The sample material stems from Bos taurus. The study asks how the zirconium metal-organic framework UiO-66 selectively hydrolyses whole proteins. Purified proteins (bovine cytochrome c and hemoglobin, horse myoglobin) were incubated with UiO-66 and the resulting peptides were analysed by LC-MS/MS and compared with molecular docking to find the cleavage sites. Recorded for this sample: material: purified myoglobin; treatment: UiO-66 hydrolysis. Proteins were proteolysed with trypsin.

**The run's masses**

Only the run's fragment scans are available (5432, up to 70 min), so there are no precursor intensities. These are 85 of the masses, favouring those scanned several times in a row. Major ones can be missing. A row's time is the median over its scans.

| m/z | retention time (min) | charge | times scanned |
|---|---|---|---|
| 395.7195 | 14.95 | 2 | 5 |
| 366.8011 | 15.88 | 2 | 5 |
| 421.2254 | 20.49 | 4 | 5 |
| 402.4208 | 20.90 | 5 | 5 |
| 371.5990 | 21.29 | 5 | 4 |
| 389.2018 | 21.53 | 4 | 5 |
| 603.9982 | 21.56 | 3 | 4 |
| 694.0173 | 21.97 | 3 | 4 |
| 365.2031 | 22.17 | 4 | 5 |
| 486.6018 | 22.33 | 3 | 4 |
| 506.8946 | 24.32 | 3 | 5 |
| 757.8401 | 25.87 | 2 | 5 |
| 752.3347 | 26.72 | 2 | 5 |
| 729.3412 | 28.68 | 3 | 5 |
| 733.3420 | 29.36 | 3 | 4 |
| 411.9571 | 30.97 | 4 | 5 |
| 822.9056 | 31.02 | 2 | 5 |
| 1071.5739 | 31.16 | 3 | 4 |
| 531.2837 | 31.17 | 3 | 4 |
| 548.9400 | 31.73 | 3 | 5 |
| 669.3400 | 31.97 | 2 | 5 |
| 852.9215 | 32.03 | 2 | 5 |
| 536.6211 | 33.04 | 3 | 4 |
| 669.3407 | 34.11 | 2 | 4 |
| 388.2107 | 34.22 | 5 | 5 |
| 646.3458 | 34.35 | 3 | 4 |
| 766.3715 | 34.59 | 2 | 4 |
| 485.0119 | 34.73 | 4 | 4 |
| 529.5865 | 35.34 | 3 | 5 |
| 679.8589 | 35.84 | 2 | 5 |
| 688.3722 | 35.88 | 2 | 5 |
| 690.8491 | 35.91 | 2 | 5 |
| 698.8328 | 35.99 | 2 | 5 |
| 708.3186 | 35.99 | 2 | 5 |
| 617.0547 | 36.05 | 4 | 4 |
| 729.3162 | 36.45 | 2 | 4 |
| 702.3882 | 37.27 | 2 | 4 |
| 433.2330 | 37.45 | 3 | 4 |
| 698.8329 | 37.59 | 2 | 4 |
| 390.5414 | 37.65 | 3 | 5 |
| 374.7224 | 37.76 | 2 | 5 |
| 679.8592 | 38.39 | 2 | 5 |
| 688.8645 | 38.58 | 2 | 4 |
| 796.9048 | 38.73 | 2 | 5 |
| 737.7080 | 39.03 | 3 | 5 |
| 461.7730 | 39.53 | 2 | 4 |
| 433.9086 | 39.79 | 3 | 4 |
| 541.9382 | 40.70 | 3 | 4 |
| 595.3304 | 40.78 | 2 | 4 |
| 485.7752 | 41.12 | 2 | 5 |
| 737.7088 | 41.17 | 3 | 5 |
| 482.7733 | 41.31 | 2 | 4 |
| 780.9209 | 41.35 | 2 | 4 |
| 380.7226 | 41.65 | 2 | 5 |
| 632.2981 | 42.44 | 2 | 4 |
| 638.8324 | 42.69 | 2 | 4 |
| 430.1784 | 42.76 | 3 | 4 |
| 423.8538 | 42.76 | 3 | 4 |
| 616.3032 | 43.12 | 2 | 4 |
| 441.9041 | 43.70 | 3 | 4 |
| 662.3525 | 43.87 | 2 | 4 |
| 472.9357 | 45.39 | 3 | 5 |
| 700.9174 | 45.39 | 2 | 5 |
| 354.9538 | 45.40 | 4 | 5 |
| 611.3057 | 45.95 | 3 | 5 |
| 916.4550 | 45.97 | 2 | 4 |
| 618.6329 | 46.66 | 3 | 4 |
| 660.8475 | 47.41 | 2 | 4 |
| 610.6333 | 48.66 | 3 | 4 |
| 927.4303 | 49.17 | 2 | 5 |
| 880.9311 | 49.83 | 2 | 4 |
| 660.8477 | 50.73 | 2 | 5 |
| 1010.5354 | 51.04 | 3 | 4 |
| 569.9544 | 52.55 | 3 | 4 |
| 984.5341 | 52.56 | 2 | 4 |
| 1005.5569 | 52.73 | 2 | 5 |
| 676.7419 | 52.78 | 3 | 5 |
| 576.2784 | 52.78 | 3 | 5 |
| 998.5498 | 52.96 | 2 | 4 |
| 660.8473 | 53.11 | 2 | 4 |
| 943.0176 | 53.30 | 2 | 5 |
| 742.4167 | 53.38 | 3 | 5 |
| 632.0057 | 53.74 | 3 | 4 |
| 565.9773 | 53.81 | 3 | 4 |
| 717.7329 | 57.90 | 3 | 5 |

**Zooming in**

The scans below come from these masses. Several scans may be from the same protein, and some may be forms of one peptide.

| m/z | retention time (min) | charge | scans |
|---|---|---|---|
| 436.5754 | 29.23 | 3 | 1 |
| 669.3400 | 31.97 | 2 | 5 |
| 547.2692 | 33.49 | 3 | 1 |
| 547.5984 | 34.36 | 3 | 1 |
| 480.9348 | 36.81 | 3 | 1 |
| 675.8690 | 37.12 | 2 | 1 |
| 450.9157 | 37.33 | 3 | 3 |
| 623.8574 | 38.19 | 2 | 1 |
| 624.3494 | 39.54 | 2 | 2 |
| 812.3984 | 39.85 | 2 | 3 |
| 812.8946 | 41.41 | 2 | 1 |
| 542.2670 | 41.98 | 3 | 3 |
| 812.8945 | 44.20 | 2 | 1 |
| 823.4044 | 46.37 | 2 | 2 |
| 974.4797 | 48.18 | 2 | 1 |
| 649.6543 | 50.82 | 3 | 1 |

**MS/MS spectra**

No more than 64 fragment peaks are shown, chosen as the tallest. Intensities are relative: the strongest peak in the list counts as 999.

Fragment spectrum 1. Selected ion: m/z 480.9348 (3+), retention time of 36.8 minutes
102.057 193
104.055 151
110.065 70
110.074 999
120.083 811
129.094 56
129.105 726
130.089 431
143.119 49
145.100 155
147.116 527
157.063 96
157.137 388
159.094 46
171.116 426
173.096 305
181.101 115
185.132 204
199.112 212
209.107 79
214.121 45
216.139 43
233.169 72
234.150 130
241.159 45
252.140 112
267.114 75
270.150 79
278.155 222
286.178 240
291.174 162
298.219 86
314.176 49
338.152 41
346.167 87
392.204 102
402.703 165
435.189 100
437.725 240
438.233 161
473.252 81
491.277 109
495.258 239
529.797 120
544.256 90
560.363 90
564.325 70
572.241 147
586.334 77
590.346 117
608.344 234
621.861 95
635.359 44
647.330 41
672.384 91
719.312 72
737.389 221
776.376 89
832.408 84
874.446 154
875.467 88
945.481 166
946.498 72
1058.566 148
First choice: PTALLAHEIGFGSK (99%)
Identified fragments:
  110.074 imm. H
  120.083 imm. F
  129.105 y1-H2O+
  147.116 y1+
  130.089 y1-NH3+
  171.116 a2+
  286.178 int. TAL
  437.725 y8++
  495.258 y5+
  608.344 y6+
  737.389 y7+
  199.112 b2+
  945.481 y9+
  438.233 y4+
  874.446 y8+
  1058.566 y10+
  234.150 y2+
  529.797 y10++
  181.101 b2-H2O+
  252.140 b3-H2O+
  672.384 y13++
  473.252 y9++
  270.150 b3+
  586.334 y11++
  216.139 y2-H2O+

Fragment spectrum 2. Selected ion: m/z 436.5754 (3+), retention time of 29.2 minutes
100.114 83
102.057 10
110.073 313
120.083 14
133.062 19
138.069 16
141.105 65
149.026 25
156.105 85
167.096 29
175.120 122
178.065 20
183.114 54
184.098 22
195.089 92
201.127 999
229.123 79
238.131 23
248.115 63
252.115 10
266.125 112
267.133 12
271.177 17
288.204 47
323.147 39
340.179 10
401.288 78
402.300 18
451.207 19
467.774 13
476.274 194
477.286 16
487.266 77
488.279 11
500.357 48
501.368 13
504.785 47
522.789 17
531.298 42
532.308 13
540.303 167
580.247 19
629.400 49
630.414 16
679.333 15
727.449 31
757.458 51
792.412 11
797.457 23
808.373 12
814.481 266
First choice: DIAGHGQEVLIR (99%)
Identified fragments:
  110.073 imm. H
  814.481 y7+
  476.274 y8++
  540.303 y10++
  175.120 y1+
  266.125 int. AGH
  195.089 int. GH
  401.288 y3+
  757.458 y6+
  629.400 y5+
  500.357 y4+
  504.785 y9++
  288.204 y2+
  531.298 y10-H2O++
  323.147 int. HGQ
  797.457 y7-NH3+
  271.177 y2-NH3+
  102.057 imm. E

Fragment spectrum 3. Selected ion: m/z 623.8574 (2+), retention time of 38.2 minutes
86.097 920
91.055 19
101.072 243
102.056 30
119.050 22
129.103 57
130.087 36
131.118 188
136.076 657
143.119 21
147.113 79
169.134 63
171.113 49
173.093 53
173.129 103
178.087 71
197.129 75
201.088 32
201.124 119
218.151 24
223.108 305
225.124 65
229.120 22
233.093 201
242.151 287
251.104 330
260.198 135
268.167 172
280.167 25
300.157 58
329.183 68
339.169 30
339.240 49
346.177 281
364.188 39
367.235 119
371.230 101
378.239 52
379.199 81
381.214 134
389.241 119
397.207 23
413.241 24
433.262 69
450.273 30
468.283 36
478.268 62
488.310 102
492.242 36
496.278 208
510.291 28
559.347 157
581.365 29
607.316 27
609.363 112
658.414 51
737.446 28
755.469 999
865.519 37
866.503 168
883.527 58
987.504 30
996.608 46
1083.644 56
First choice: YSLQPVAVELK (99%)
Identified fragments:
  755.469 y7+
  86.097 imm. L/I
  136.076 imm. Y
  251.104 b2+
  223.108 a2+
  242.151 int. LQ
  346.177 b3-H2O+
  101.072 imm. Q
  496.278 int. PVAVE
  233.093 b2-H2O+
  268.167 int. PVA
  866.503 y8-NH3+
  559.347 y5+
  260.198 y2+
  367.235 int. PVAV
  389.241 y3+
  201.124 int. SL
  609.363 int. PVAVEL
  173.129 int. SL-CO
  488.310 y4+
  371.230 y3-H2O+
  147.113 y1+
  197.129 int. PV
  433.262 y8-H2O++
  329.183 int. SLQ
  169.134 int. PV-CO
  300.157 int. AVE
  883.527 y8+
  129.103 y1-H2O+
  1083.644 y10+
  378.239 y7++
  658.414 y6+
  171.113 int. VA
  996.608 y9+
  364.188 b3+
  865.519 y8-H2O+
  492.242 b4+
  130.087 y1-NH3+
  102.056 imm. E
  413.241 int. AVEL
  229.120 int. VE
  143.119 int. VA-CO

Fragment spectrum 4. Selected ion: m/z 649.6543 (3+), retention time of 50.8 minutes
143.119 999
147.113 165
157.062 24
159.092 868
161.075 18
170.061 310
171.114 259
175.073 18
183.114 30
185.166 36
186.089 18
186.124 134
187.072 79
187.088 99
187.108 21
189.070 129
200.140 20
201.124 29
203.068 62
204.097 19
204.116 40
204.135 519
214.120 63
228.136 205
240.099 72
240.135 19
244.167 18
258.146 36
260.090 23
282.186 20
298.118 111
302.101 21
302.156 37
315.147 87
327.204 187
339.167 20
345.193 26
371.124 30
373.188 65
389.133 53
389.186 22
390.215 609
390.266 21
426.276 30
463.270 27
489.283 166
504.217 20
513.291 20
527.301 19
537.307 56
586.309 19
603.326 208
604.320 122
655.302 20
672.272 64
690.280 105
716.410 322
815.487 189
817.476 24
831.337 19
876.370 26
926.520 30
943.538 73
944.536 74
First choice: MGLSDGEWQQVLNVWGK (99%)
Identified fragments:
  143.119 int. GL-CO
  159.092 imm. W
  390.215 y3+
  204.135 y2+
  716.410 y6+
  171.114 int. GL
  603.326 y5+
  228.136 int. QV
  815.487 y7+
  327.204 int. VLN
  489.283 y4+
  147.113 y1+
  186.124 y2-H2O+
  189.070 b2+
  690.280 b7+
  315.147 int. WQ
  187.072 int. GE
  944.536 y8+ iso1
  943.538 y8+
  373.188 y3-NH3+
  672.272 b7-H2O+
  214.120 int. NV
  203.068 int. SD
  389.133 int. SDGE
  302.156 b3+
  258.146 int. GLS
  183.114 int. LS-H2O
  926.520 y8-NH3+
  426.276 int. VLNV
  201.124 int. LS
  876.370 b8+
  260.090 int. SDG
  389.186 b4+
  302.101 int. DGE
  187.108 y2-NH3+
  504.217 b5+
  200.140 int. QV-CO
  586.309 y5-NH3+
  240.135 int. GLS-H2O
  175.073 int. SD-CO
  161.075 a2+

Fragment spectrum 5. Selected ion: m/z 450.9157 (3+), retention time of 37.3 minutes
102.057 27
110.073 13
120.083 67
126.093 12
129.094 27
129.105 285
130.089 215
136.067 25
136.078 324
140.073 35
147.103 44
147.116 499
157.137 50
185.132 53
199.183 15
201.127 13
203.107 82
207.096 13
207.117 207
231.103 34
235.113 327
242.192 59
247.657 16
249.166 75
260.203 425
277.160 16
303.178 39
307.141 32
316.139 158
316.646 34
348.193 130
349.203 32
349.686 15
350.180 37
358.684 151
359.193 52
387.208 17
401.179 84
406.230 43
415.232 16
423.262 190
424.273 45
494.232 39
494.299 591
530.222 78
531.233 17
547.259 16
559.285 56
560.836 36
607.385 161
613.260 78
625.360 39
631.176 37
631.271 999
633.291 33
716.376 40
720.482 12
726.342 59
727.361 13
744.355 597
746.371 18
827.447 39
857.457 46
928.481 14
First choice: TEREDLIAYLK (90%)
Identified fragments:
  631.271 b5+
  744.355 b6+
  494.299 y4+
  136.078 imm. Y
  423.262 y3+
  607.385 y5+
  316.139 b5++
  348.193 int. IAY
  401.179 int. RED
  530.222 int. ERED
  613.260 b5-H2O+
  726.342 b6-H2O+
  102.057 imm. E
  928.481 b8+

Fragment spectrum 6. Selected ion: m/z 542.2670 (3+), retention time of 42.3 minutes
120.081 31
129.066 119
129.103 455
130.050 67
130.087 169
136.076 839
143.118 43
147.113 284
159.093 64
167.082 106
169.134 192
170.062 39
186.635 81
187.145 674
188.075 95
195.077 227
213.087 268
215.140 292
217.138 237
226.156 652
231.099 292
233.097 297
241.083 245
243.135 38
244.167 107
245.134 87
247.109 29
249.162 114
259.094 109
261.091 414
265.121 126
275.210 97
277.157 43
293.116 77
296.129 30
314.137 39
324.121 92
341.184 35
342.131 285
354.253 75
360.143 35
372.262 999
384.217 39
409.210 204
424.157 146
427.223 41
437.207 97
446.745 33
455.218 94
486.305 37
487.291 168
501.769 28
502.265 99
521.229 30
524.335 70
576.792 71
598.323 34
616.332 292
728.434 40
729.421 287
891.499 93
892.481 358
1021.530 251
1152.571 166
First choice: EETLMEYLEN(deam)PKK (99%)
Identified fragments:
  372.262 y3+
  136.076 imm. Y
  187.145 int. TL-CO
  226.156 int. PK
  129.103 y1-H2O+
  261.091 int. ME
  892.481 y7+
  233.097 int. ME-CO
  231.099 a2+
  215.140 int. TL
  616.332 y5+
  729.421 y6+
  342.131 b3-H2O+
  147.113 y1+
  213.087 int. N(deam)P
  1021.530 y8+
  241.083 b2-H2O+
  217.138 int. LM-CO
  130.087 y1-NH3+
  487.291 y4+
  1152.571 y9+
  424.157 int. MEY
  265.121 int. EY-CO
  249.162 int. YL-CO
  259.094 b2+
  502.265 y8-H2O++
  275.210 y2+
  455.218 b4-H2O+
  245.134 int. LM
  186.635 y3++
  293.116 int. EY
  354.253 y3-H2O+
  576.792 y9++
  277.157 int. YL
  243.135 int. LE
  341.184 int. N(deam)PK
  360.143 b3+
  598.323 y5-H2O+
  446.745 y7++
  521.229 int. YLEN(deam)

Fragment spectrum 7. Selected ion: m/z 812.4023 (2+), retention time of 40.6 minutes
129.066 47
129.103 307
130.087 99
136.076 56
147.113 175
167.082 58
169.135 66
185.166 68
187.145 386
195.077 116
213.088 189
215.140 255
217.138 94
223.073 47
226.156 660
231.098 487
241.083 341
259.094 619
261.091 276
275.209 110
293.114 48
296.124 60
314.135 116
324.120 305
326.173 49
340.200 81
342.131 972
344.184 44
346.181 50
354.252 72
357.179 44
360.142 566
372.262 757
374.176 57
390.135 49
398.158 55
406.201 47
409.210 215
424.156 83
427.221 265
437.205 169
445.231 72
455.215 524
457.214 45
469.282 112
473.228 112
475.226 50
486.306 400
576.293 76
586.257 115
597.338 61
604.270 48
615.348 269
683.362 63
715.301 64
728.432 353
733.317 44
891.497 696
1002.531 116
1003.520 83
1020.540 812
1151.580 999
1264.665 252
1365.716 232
Relative to scan 6, this peptide measures about 0.99 Da lighter. The peaks in common include scan 6's b2+, b3+, y1+, y2+ and y3+. Shifted by that mass: that scan's y4+ to 486.306, y5+ to 615.348, y6+ to 728.432, y7+ to 891.497, y8+ to 1020.540.
First choice: EETLMEYLENPKK (99%)
Identified fragments:
  1151.580 y9+
  342.131 b3-H2O+
  1020.540 y8+
  372.262 y3+
  891.497 y7+
  226.156 int. PK
  259.094 b2+
  360.142 b3+
  455.215 b4-H2O+
  231.098 a2+
  486.306 y4+
  187.145 int. TL-CO
  728.432 y6+
  241.083 b2-H2O+
  129.103 y1-H2O+
  261.091 int. ME
  615.348 y5+
  215.140 int. TL
  1264.665 y10+
  1365.716 y11+
  147.113 y1+
  1002.531 y8-H2O+
  586.257 b5-H2O+
  469.282 y4-NH3+
  473.228 b4+
  275.209 y2+
  130.087 y1-NH3+
  424.156 int. MEY
  1003.520 y8-NH3+
  340.200 int. NPK
  576.293 y9++
  354.252 y3-H2O+
  445.231 a4+
  715.301 b6-H2O+
  683.362 y11++
  597.338 y5-H2O+
  374.176 int. LME
  136.076 imm. Y
  346.181 int. TLM
  475.226 int. ETLM
  326.173 int. ETL-H2O
  293.114 int. EY
  604.270 b5+
  406.201 int. EYL
  344.184 int. ETL
  733.317 b6+
  357.179 int. LEN

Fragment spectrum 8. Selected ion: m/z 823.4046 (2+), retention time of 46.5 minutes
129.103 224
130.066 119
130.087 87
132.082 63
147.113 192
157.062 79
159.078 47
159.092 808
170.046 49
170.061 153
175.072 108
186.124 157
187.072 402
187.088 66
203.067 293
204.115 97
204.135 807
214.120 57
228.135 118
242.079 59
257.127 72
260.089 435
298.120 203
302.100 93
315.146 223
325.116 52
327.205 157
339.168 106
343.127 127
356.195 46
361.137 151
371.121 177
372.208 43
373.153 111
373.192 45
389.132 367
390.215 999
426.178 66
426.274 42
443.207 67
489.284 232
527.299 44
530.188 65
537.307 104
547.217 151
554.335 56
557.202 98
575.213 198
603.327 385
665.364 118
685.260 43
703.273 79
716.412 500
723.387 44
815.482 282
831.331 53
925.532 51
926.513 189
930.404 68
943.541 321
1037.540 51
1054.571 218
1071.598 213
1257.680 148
Against scan 4, this peptide measures about 301.15 Da lighter. The peaks in common include scan 4's y1+, y2+, y3+, y4+, y5+, y6+, y7+ and y8+. Shifted by that mass: that scan's b5+ to 203.067 (b2+ here), b7+ to 389.132 (b4+ here), b8+ to 575.213 (b5+ here).
First choice: SDGEWQQVLNVWGK (99%)
Identified fragments:
  390.215 y3+
  159.092 imm. W
  204.135 y2+
  716.412 y6+
  260.089 b3+
  187.072 int. GE
  603.327 y5+
  389.132 b4+
  943.541 y8+
  203.067 b2+
  815.482 y7+
  489.284 y4+
  129.103 y1-H2O+
  315.146 int. WQ
  1054.571 y9-NH3+
  1071.598 y9+
  575.213 b5+
  147.113 y1+
  926.513 y8-NH3+
  371.121 b4-H2O+
  327.205 int. VLN
  186.124 y2-H2O+
  361.137 a4+
  547.217 a5+
  1257.680 y10+
  228.135 int. QV
  373.153 int. GEW
  175.072 a2+
  557.202 b5-H2O+
  302.100 int. DGE
  130.087 y1-NH3+
  703.273 b6+
  257.127 int. QQ
  930.404 b8+
  443.207 int. WQQ
  242.079 b3-H2O+
  214.120 int. NV
  831.331 b7+
  159.078 int. GE-CO
  356.195 int. QQV
  373.192 y3-NH3+
  685.260 b6-H2O+
  372.208 y3-H2O+
  426.274 int. VLNV

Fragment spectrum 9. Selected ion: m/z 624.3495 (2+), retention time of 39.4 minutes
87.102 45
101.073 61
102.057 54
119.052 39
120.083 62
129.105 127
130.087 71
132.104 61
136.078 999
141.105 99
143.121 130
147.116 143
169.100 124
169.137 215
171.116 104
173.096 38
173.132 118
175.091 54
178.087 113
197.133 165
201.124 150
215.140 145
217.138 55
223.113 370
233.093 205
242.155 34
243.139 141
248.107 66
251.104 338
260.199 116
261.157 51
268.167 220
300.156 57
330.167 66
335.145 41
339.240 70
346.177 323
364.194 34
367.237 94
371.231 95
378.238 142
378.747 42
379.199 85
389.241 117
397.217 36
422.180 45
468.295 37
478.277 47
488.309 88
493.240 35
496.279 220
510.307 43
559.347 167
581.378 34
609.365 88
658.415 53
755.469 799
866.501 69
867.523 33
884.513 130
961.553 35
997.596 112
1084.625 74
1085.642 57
Against scan 3, the neutral mass is about 0.98 Da heavier. Shared peaks include scan 3's y1+, y2+, y3+, y4+, y5+, y6+, y7+ and y7++. Moved by the same mass: scan 3's y8+ to 884.513, y9+ to 997.596, y10+ to 1084.625.
First choice: YSLQ(deam)PVAVELK (99%)
Identified fragments:
  136.078 imm. Y
  755.469 y7+
  251.104 b2+
  346.177 b3-H2O+
  496.279 int. PVAVE
  268.167 int. PVA
  233.093 b2-H2O+
  559.347 y5+
  201.124 int. SL
  147.116 y1+
  378.238 y7++
  884.513 y8+
  389.241 y3+
  260.199 y2+
  997.596 y9+
  371.231 y3-H2O+
  367.237 int. PVAV
  488.309 y4+
  609.365 int. PVAVEL
  1084.625 y10+
  130.087 y1-NH3+
  866.501 y8-H2O+
  330.167 int. SLQ(deam)
  300.156 int. AVE
  658.415 y6+

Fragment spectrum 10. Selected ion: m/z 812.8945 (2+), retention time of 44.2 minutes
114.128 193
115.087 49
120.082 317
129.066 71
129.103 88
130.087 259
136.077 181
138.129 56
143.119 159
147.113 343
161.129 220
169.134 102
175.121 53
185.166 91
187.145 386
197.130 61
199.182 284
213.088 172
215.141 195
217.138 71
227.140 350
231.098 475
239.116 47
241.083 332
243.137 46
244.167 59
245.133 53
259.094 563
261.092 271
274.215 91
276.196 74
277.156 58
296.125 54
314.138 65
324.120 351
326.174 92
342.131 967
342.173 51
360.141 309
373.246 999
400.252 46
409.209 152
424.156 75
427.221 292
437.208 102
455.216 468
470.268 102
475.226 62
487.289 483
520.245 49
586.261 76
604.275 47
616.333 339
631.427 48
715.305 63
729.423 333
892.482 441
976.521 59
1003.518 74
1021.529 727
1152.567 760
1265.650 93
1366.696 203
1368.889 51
First choice: no reliable match

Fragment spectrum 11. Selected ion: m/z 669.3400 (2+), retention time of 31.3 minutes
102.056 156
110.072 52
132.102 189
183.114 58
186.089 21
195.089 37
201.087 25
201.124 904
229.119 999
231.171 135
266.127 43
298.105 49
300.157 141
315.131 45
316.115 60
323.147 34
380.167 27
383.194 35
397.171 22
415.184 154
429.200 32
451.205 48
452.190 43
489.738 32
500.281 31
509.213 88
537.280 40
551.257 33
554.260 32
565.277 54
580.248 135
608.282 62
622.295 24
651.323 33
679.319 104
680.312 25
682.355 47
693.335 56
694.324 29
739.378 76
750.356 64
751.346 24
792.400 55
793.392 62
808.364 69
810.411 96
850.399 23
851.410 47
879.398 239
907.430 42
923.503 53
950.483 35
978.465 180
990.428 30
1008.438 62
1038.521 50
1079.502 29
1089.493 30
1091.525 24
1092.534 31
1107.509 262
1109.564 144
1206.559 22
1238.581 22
First choice: VEADIAGHGQEVL (99%)
Identified fragments:
  229.119 b2+
  201.124 a2+
  1107.509 b11+
  132.102 y1+
  978.465 b10+
  102.056 imm. E
  415.184 b4+
  1109.564 y11+
  300.157 b3+
  231.171 y2+
  810.411 y8+
  739.378 y7+
  793.392 b8+
  316.115 int. EAD
  792.400 y8-H2O+
  923.503 y9+
  110.072 imm. H
  1038.521 y10+
  298.105 int. EAD-H2O
  682.355 y6+
  315.131 int. GQE
  452.190 int. HGQE
  266.127 int. AGH
  195.089 int. GH
  323.147 int. HGQ
  489.738 b10++
  554.260 b11++
  429.200 int. EADI
  1092.534 y11-NH3+
  1089.493 b11-H2O+
  380.167 int. GHGQ
  201.087 int. EA
  397.171 b4-H2O+
  186.089 int. GQ

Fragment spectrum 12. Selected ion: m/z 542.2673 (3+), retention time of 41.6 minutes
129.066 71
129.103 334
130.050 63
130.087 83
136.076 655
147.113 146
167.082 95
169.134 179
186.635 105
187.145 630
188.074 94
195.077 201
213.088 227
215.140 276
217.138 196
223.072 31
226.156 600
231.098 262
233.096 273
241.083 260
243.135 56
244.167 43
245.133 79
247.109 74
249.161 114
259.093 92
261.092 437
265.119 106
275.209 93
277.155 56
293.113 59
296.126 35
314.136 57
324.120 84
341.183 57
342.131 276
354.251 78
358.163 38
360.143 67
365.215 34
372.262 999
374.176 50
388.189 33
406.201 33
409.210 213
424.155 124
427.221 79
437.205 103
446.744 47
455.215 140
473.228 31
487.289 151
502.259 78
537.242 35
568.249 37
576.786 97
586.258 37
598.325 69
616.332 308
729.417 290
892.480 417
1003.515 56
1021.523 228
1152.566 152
The same precursor as scan 6. Shared peaks include that scan's y4+, y5+, y6+, y7+, y7++, y8+, y9+ and y9++.
First choice: EETLMEYLEN(deam)PKK (99%)
Identified fragments:
  372.262 y3+
  136.076 imm. Y
  187.145 int. TL-CO
  226.156 int. PK
  261.092 int. ME
  892.480 y7+
  129.103 y1-H2O+
  616.332 y5+
  729.417 y6+
  215.140 int. TL
  342.131 b3-H2O+
  233.096 int. ME-CO
  231.098 a2+
  241.083 b2-H2O+
  1021.523 y8+
  213.088 int. N(deam)P
  217.138 int. LM-CO
  1152.566 y9+
  487.289 y4+
  147.113 y1+
  455.215 b4-H2O+
  424.155 int. MEY
  249.161 int. YL-CO
  265.119 int. EY-CO
  186.635 y3++
  576.786 y9++
  275.209 y2+
  259.093 b2+
  130.087 y1-NH3+
  245.133 int. LM
  502.259 y8-H2O++
  354.251 y3-H2O+
  598.325 y5-H2O+
  360.143 b3+
  293.113 int. EY
  341.183 int. N(deam)PK
  1003.515 y8-H2O+
  243.135 int. LE
  277.155 int. YL
  374.176 int. LME
  446.744 y7++
  358.163 int. LEN(deam)
  586.258 b5-H2O+
  537.242 int. LMEY
  365.215 y6++
  388.189 int. EYL-H2O
  406.201 int. EYL
  473.228 b4+

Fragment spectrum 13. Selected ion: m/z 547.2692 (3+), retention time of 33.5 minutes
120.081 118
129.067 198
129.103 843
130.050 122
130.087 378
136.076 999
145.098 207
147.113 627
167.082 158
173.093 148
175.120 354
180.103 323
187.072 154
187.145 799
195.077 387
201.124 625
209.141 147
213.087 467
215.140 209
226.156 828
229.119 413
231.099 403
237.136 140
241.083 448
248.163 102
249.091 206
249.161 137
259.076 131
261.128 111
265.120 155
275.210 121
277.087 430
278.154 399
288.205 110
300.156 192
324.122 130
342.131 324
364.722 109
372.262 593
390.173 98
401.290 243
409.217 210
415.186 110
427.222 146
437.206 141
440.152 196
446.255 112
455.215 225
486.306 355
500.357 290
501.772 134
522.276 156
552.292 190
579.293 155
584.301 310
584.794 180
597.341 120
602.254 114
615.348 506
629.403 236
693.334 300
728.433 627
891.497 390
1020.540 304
Compared with scan 7, this peptide measures about 16.00 Da heavier. Shared peaks include that scan's y1+, y2+, y3+, y4+, y5+, y6+, y7+ and y8+.
First choice: EETLM(ox)EYLENPKK (99%)
Identified fragments:
  136.076 imm. Y
  129.103 y1-H2O+
  147.113 y1+
  728.433 y6+
  372.262 y3+
  615.348 y5+
  241.083 b2-H2O+
  231.099 a2+
  891.497 y7+
  130.087 y1-NH3+
  486.306 y4+
  342.131 b3-H2O+
  1020.540 y8+
  455.215 b4-H2O+
  440.152 int. M(ox)EY
  501.772 y8-H2O++
  275.210 y2+
  597.341 y5-H2O+
  602.254 b5-H2O+
  446.255 y7++
  364.722 y6++
  390.173 int. LM(ox)E

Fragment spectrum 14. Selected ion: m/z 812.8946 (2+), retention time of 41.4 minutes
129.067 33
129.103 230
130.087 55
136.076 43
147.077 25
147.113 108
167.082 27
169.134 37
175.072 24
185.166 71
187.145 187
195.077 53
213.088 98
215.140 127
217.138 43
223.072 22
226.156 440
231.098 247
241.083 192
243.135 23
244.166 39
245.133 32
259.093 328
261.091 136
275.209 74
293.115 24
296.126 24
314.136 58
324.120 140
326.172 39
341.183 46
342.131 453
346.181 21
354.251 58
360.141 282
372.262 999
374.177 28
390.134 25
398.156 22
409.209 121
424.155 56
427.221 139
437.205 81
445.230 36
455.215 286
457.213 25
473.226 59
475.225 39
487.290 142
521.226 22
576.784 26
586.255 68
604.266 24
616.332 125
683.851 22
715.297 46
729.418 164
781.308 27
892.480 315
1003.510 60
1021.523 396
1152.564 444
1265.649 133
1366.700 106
Same neutral mass as scan 6, at another charge. Shared peaks include that scan's y3+, y4+, y5+, y6+, y7+, y8+, y9+ and y9++.
First choice: EETLMEYLEN(deam)PKK (99%)
Identified fragments:
  372.262 y3+
  342.131 b3-H2O+
  1152.564 y9+
  226.156 int. PK
  1021.523 y8+
  259.093 b2+
  892.480 y7+
  455.215 b4-H2O+
  360.141 b3+
  231.098 a2+
  129.103 y1-H2O+
  241.083 b2-H2O+
  187.145 int. TL-CO
  729.418 y6+
  487.290 y4+
  261.091 int. ME
  1265.649 y10+
  215.140 int. TL
  616.332 y5+
  147.113 y1+
  1366.700 y11+
  213.088 int. N(deam)P
  275.209 y2+
  586.255 b5-H2O+
  1003.510 y8-H2O+
  473.226 b4+
  354.251 y3-H2O+
  424.155 int. MEY
  130.087 y1-NH3+
  341.183 int. N(deam)PK
  715.297 b6-H2O+
  136.076 imm. Y
  217.138 int. LM-CO
  475.225 int. ETLM
  445.230 a4+
  245.133 int. LM
  374.177 int. LME
  576.784 y9++
  604.266 b5+
  293.115 int. EY
  243.135 int. LE
  521.226 int. YLEN(deam)
  683.851 y11++
  346.181 int. TLM

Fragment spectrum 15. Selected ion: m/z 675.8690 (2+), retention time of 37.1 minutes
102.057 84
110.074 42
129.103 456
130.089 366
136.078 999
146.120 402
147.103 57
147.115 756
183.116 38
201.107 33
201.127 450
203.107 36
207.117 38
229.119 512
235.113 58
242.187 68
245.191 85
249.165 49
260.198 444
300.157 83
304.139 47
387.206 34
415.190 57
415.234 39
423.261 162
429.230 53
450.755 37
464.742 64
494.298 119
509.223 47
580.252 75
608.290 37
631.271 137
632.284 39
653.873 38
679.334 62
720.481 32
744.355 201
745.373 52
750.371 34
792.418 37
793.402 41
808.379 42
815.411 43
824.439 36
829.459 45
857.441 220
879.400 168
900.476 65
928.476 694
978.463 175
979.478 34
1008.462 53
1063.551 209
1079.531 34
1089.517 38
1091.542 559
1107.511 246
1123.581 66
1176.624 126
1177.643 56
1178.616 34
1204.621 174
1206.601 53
Same neutral mass as scan 5, at another charge and at about the same time. Recurring here: that scan's b5+, b6+, b8+, y3+ and y4+.
First choice: TEREDLIAYLK (99%)
Identified fragments:
  136.078 imm. Y
  147.115 y1+
  928.476 b8+
  1091.542 b9+
  229.119 int. DL
  129.103 y1-H2O+
  260.198 y2+
  130.089 y1-NH3+
  857.441 b7+
  1063.551 a9+
  744.355 b6+
  1204.621 b10+
  423.261 y3+
  631.271 b5+
  1176.624 a10+
  494.298 y4+
  242.187 y2-H2O+
  900.476 a8+
  464.742 b8++

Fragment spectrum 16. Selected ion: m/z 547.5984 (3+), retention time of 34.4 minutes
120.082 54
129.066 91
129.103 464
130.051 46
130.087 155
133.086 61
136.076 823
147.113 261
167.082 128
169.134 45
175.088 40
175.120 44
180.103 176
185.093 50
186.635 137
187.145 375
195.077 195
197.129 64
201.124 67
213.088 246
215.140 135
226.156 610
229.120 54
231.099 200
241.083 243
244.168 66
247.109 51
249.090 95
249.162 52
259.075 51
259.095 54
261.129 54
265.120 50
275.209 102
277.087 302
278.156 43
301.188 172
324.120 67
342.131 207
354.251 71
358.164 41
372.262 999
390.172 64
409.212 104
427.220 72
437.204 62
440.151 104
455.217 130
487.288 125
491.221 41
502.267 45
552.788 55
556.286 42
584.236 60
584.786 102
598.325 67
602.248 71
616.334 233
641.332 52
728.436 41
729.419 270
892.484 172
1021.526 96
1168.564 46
Relative to scan 13, the neutral mass is about 0.99 Da heavier. The peaks in common include that scan's y1+, y2+ and y3+. Shifted by that mass: that scan's y4+ to 487.288, y5+ to 616.334, y6+ to 729.419, y7+ to 892.484, y8+ to 1021.526.
First choice: EETLM(ox)EYLEN(deam)PKK (99%)
Identified fragments:
  372.262 y3+
  136.076 imm. Y
  226.156 int. PK
  129.103 y1-H2O+
  187.145 int. TL-CO
  277.087 int. M(ox)E
  729.419 y6+
  147.113 y1+
  213.088 int. N(deam)P
  241.083 b2-H2O+
  616.334 y5+
  342.131 b3-H2O+
  231.099 a2+
  892.484 y7+
  130.087 y1-NH3+
  186.635 y3++
  215.140 int. TL
  455.217 b4-H2O+
  487.288 y4+
  440.151 int. M(ox)EY
  584.786 y9++
  275.209 y2+
  1021.526 y8+
  249.090 int. M(ox)E-CO
  354.251 y3-H2O+
  602.248 b5-H2O+
  598.325 y5-H2O+
  197.129 int. TL-H2O
  390.172 int. LM(ox)E
  552.788 y9-CH4SO++
  261.129 int. LM(ox)
  259.095 b2+
  641.332 y10++
  259.075 int. M(ox)E-H2O
  185.093 int. N(deam)P-CO
  1168.564 y9+
  502.267 y8-H2O++
  358.164 int. LEN(deam)
  491.221 int. ETLM(ox)

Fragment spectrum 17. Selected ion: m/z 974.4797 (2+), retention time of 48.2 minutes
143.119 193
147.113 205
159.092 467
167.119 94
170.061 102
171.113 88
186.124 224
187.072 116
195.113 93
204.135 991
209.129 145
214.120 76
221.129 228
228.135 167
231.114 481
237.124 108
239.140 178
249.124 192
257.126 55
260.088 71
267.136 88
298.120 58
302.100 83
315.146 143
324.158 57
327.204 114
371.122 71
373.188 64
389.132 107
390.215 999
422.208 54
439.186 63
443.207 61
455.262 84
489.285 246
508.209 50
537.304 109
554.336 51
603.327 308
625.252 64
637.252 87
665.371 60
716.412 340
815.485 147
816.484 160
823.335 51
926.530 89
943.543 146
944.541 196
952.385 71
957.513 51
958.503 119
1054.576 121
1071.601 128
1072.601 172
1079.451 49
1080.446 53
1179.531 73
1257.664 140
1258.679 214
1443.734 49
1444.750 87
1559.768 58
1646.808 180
First choice: MGLSDGEWQQVLNVWGK selected as M+1 (99%)
Identified fragments:
  390.215 y3+
  204.135 y2+
  159.092 imm. W
  716.412 y6+
  603.327 y5+
  489.285 y4+
  186.124 y2-H2O+
  147.113 y1+
  944.541 y8+ iso1
  143.119 int. GL-CO
  1072.601 y9+ iso1
  228.135 int. QV
  816.484 y7+ iso1
  815.485 y7+
  943.543 y8+
  315.146 int. WQ
  1071.601 y9+
  1054.576 y9-NH3+
  187.072 int. GE
  327.204 int. VLN
  389.132 int. SDGE
  171.113 int. GL
  1444.750 y12+ iso1
  455.262 int. QVLN
  302.100 int. DGE
  214.120 int. NV
  260.088 int. SDG
  373.188 y3-NH3+
  443.207 int. WQQ
  257.126 int. QQ
  1443.734 y12+

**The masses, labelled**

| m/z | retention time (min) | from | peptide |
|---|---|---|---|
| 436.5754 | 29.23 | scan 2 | DIAGHGQEVLIR |
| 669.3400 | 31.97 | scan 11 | VEADIAGHGQEVL |
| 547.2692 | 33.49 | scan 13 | EETLM(ox)EYLENPKK |
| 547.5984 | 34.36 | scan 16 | EETLM(ox)EYLEN(deam)PKK |
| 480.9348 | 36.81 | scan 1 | PTALLAHEIGFGSK |
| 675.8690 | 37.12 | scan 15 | TEREDLIAYLK |
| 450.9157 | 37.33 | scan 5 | TEREDLIAYLK |
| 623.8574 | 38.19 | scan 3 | YSLQPVAVELK |
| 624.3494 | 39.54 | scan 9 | YSLQ(deam)PVAVELK |
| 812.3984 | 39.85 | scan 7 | EETLMEYLENPKK |
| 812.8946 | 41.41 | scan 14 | EETLMEYLEN(deam)PKK |
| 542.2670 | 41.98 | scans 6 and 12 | EETLMEYLEN(deam)PKK |
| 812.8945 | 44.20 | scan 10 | unlabelled |
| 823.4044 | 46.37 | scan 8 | SDGEWQQVLNVWGK |
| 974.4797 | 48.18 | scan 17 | MGLSDGEWQQVLNVWGK selected as M+1 |
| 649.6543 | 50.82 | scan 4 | MGLSDGEWQQVLNVWGK |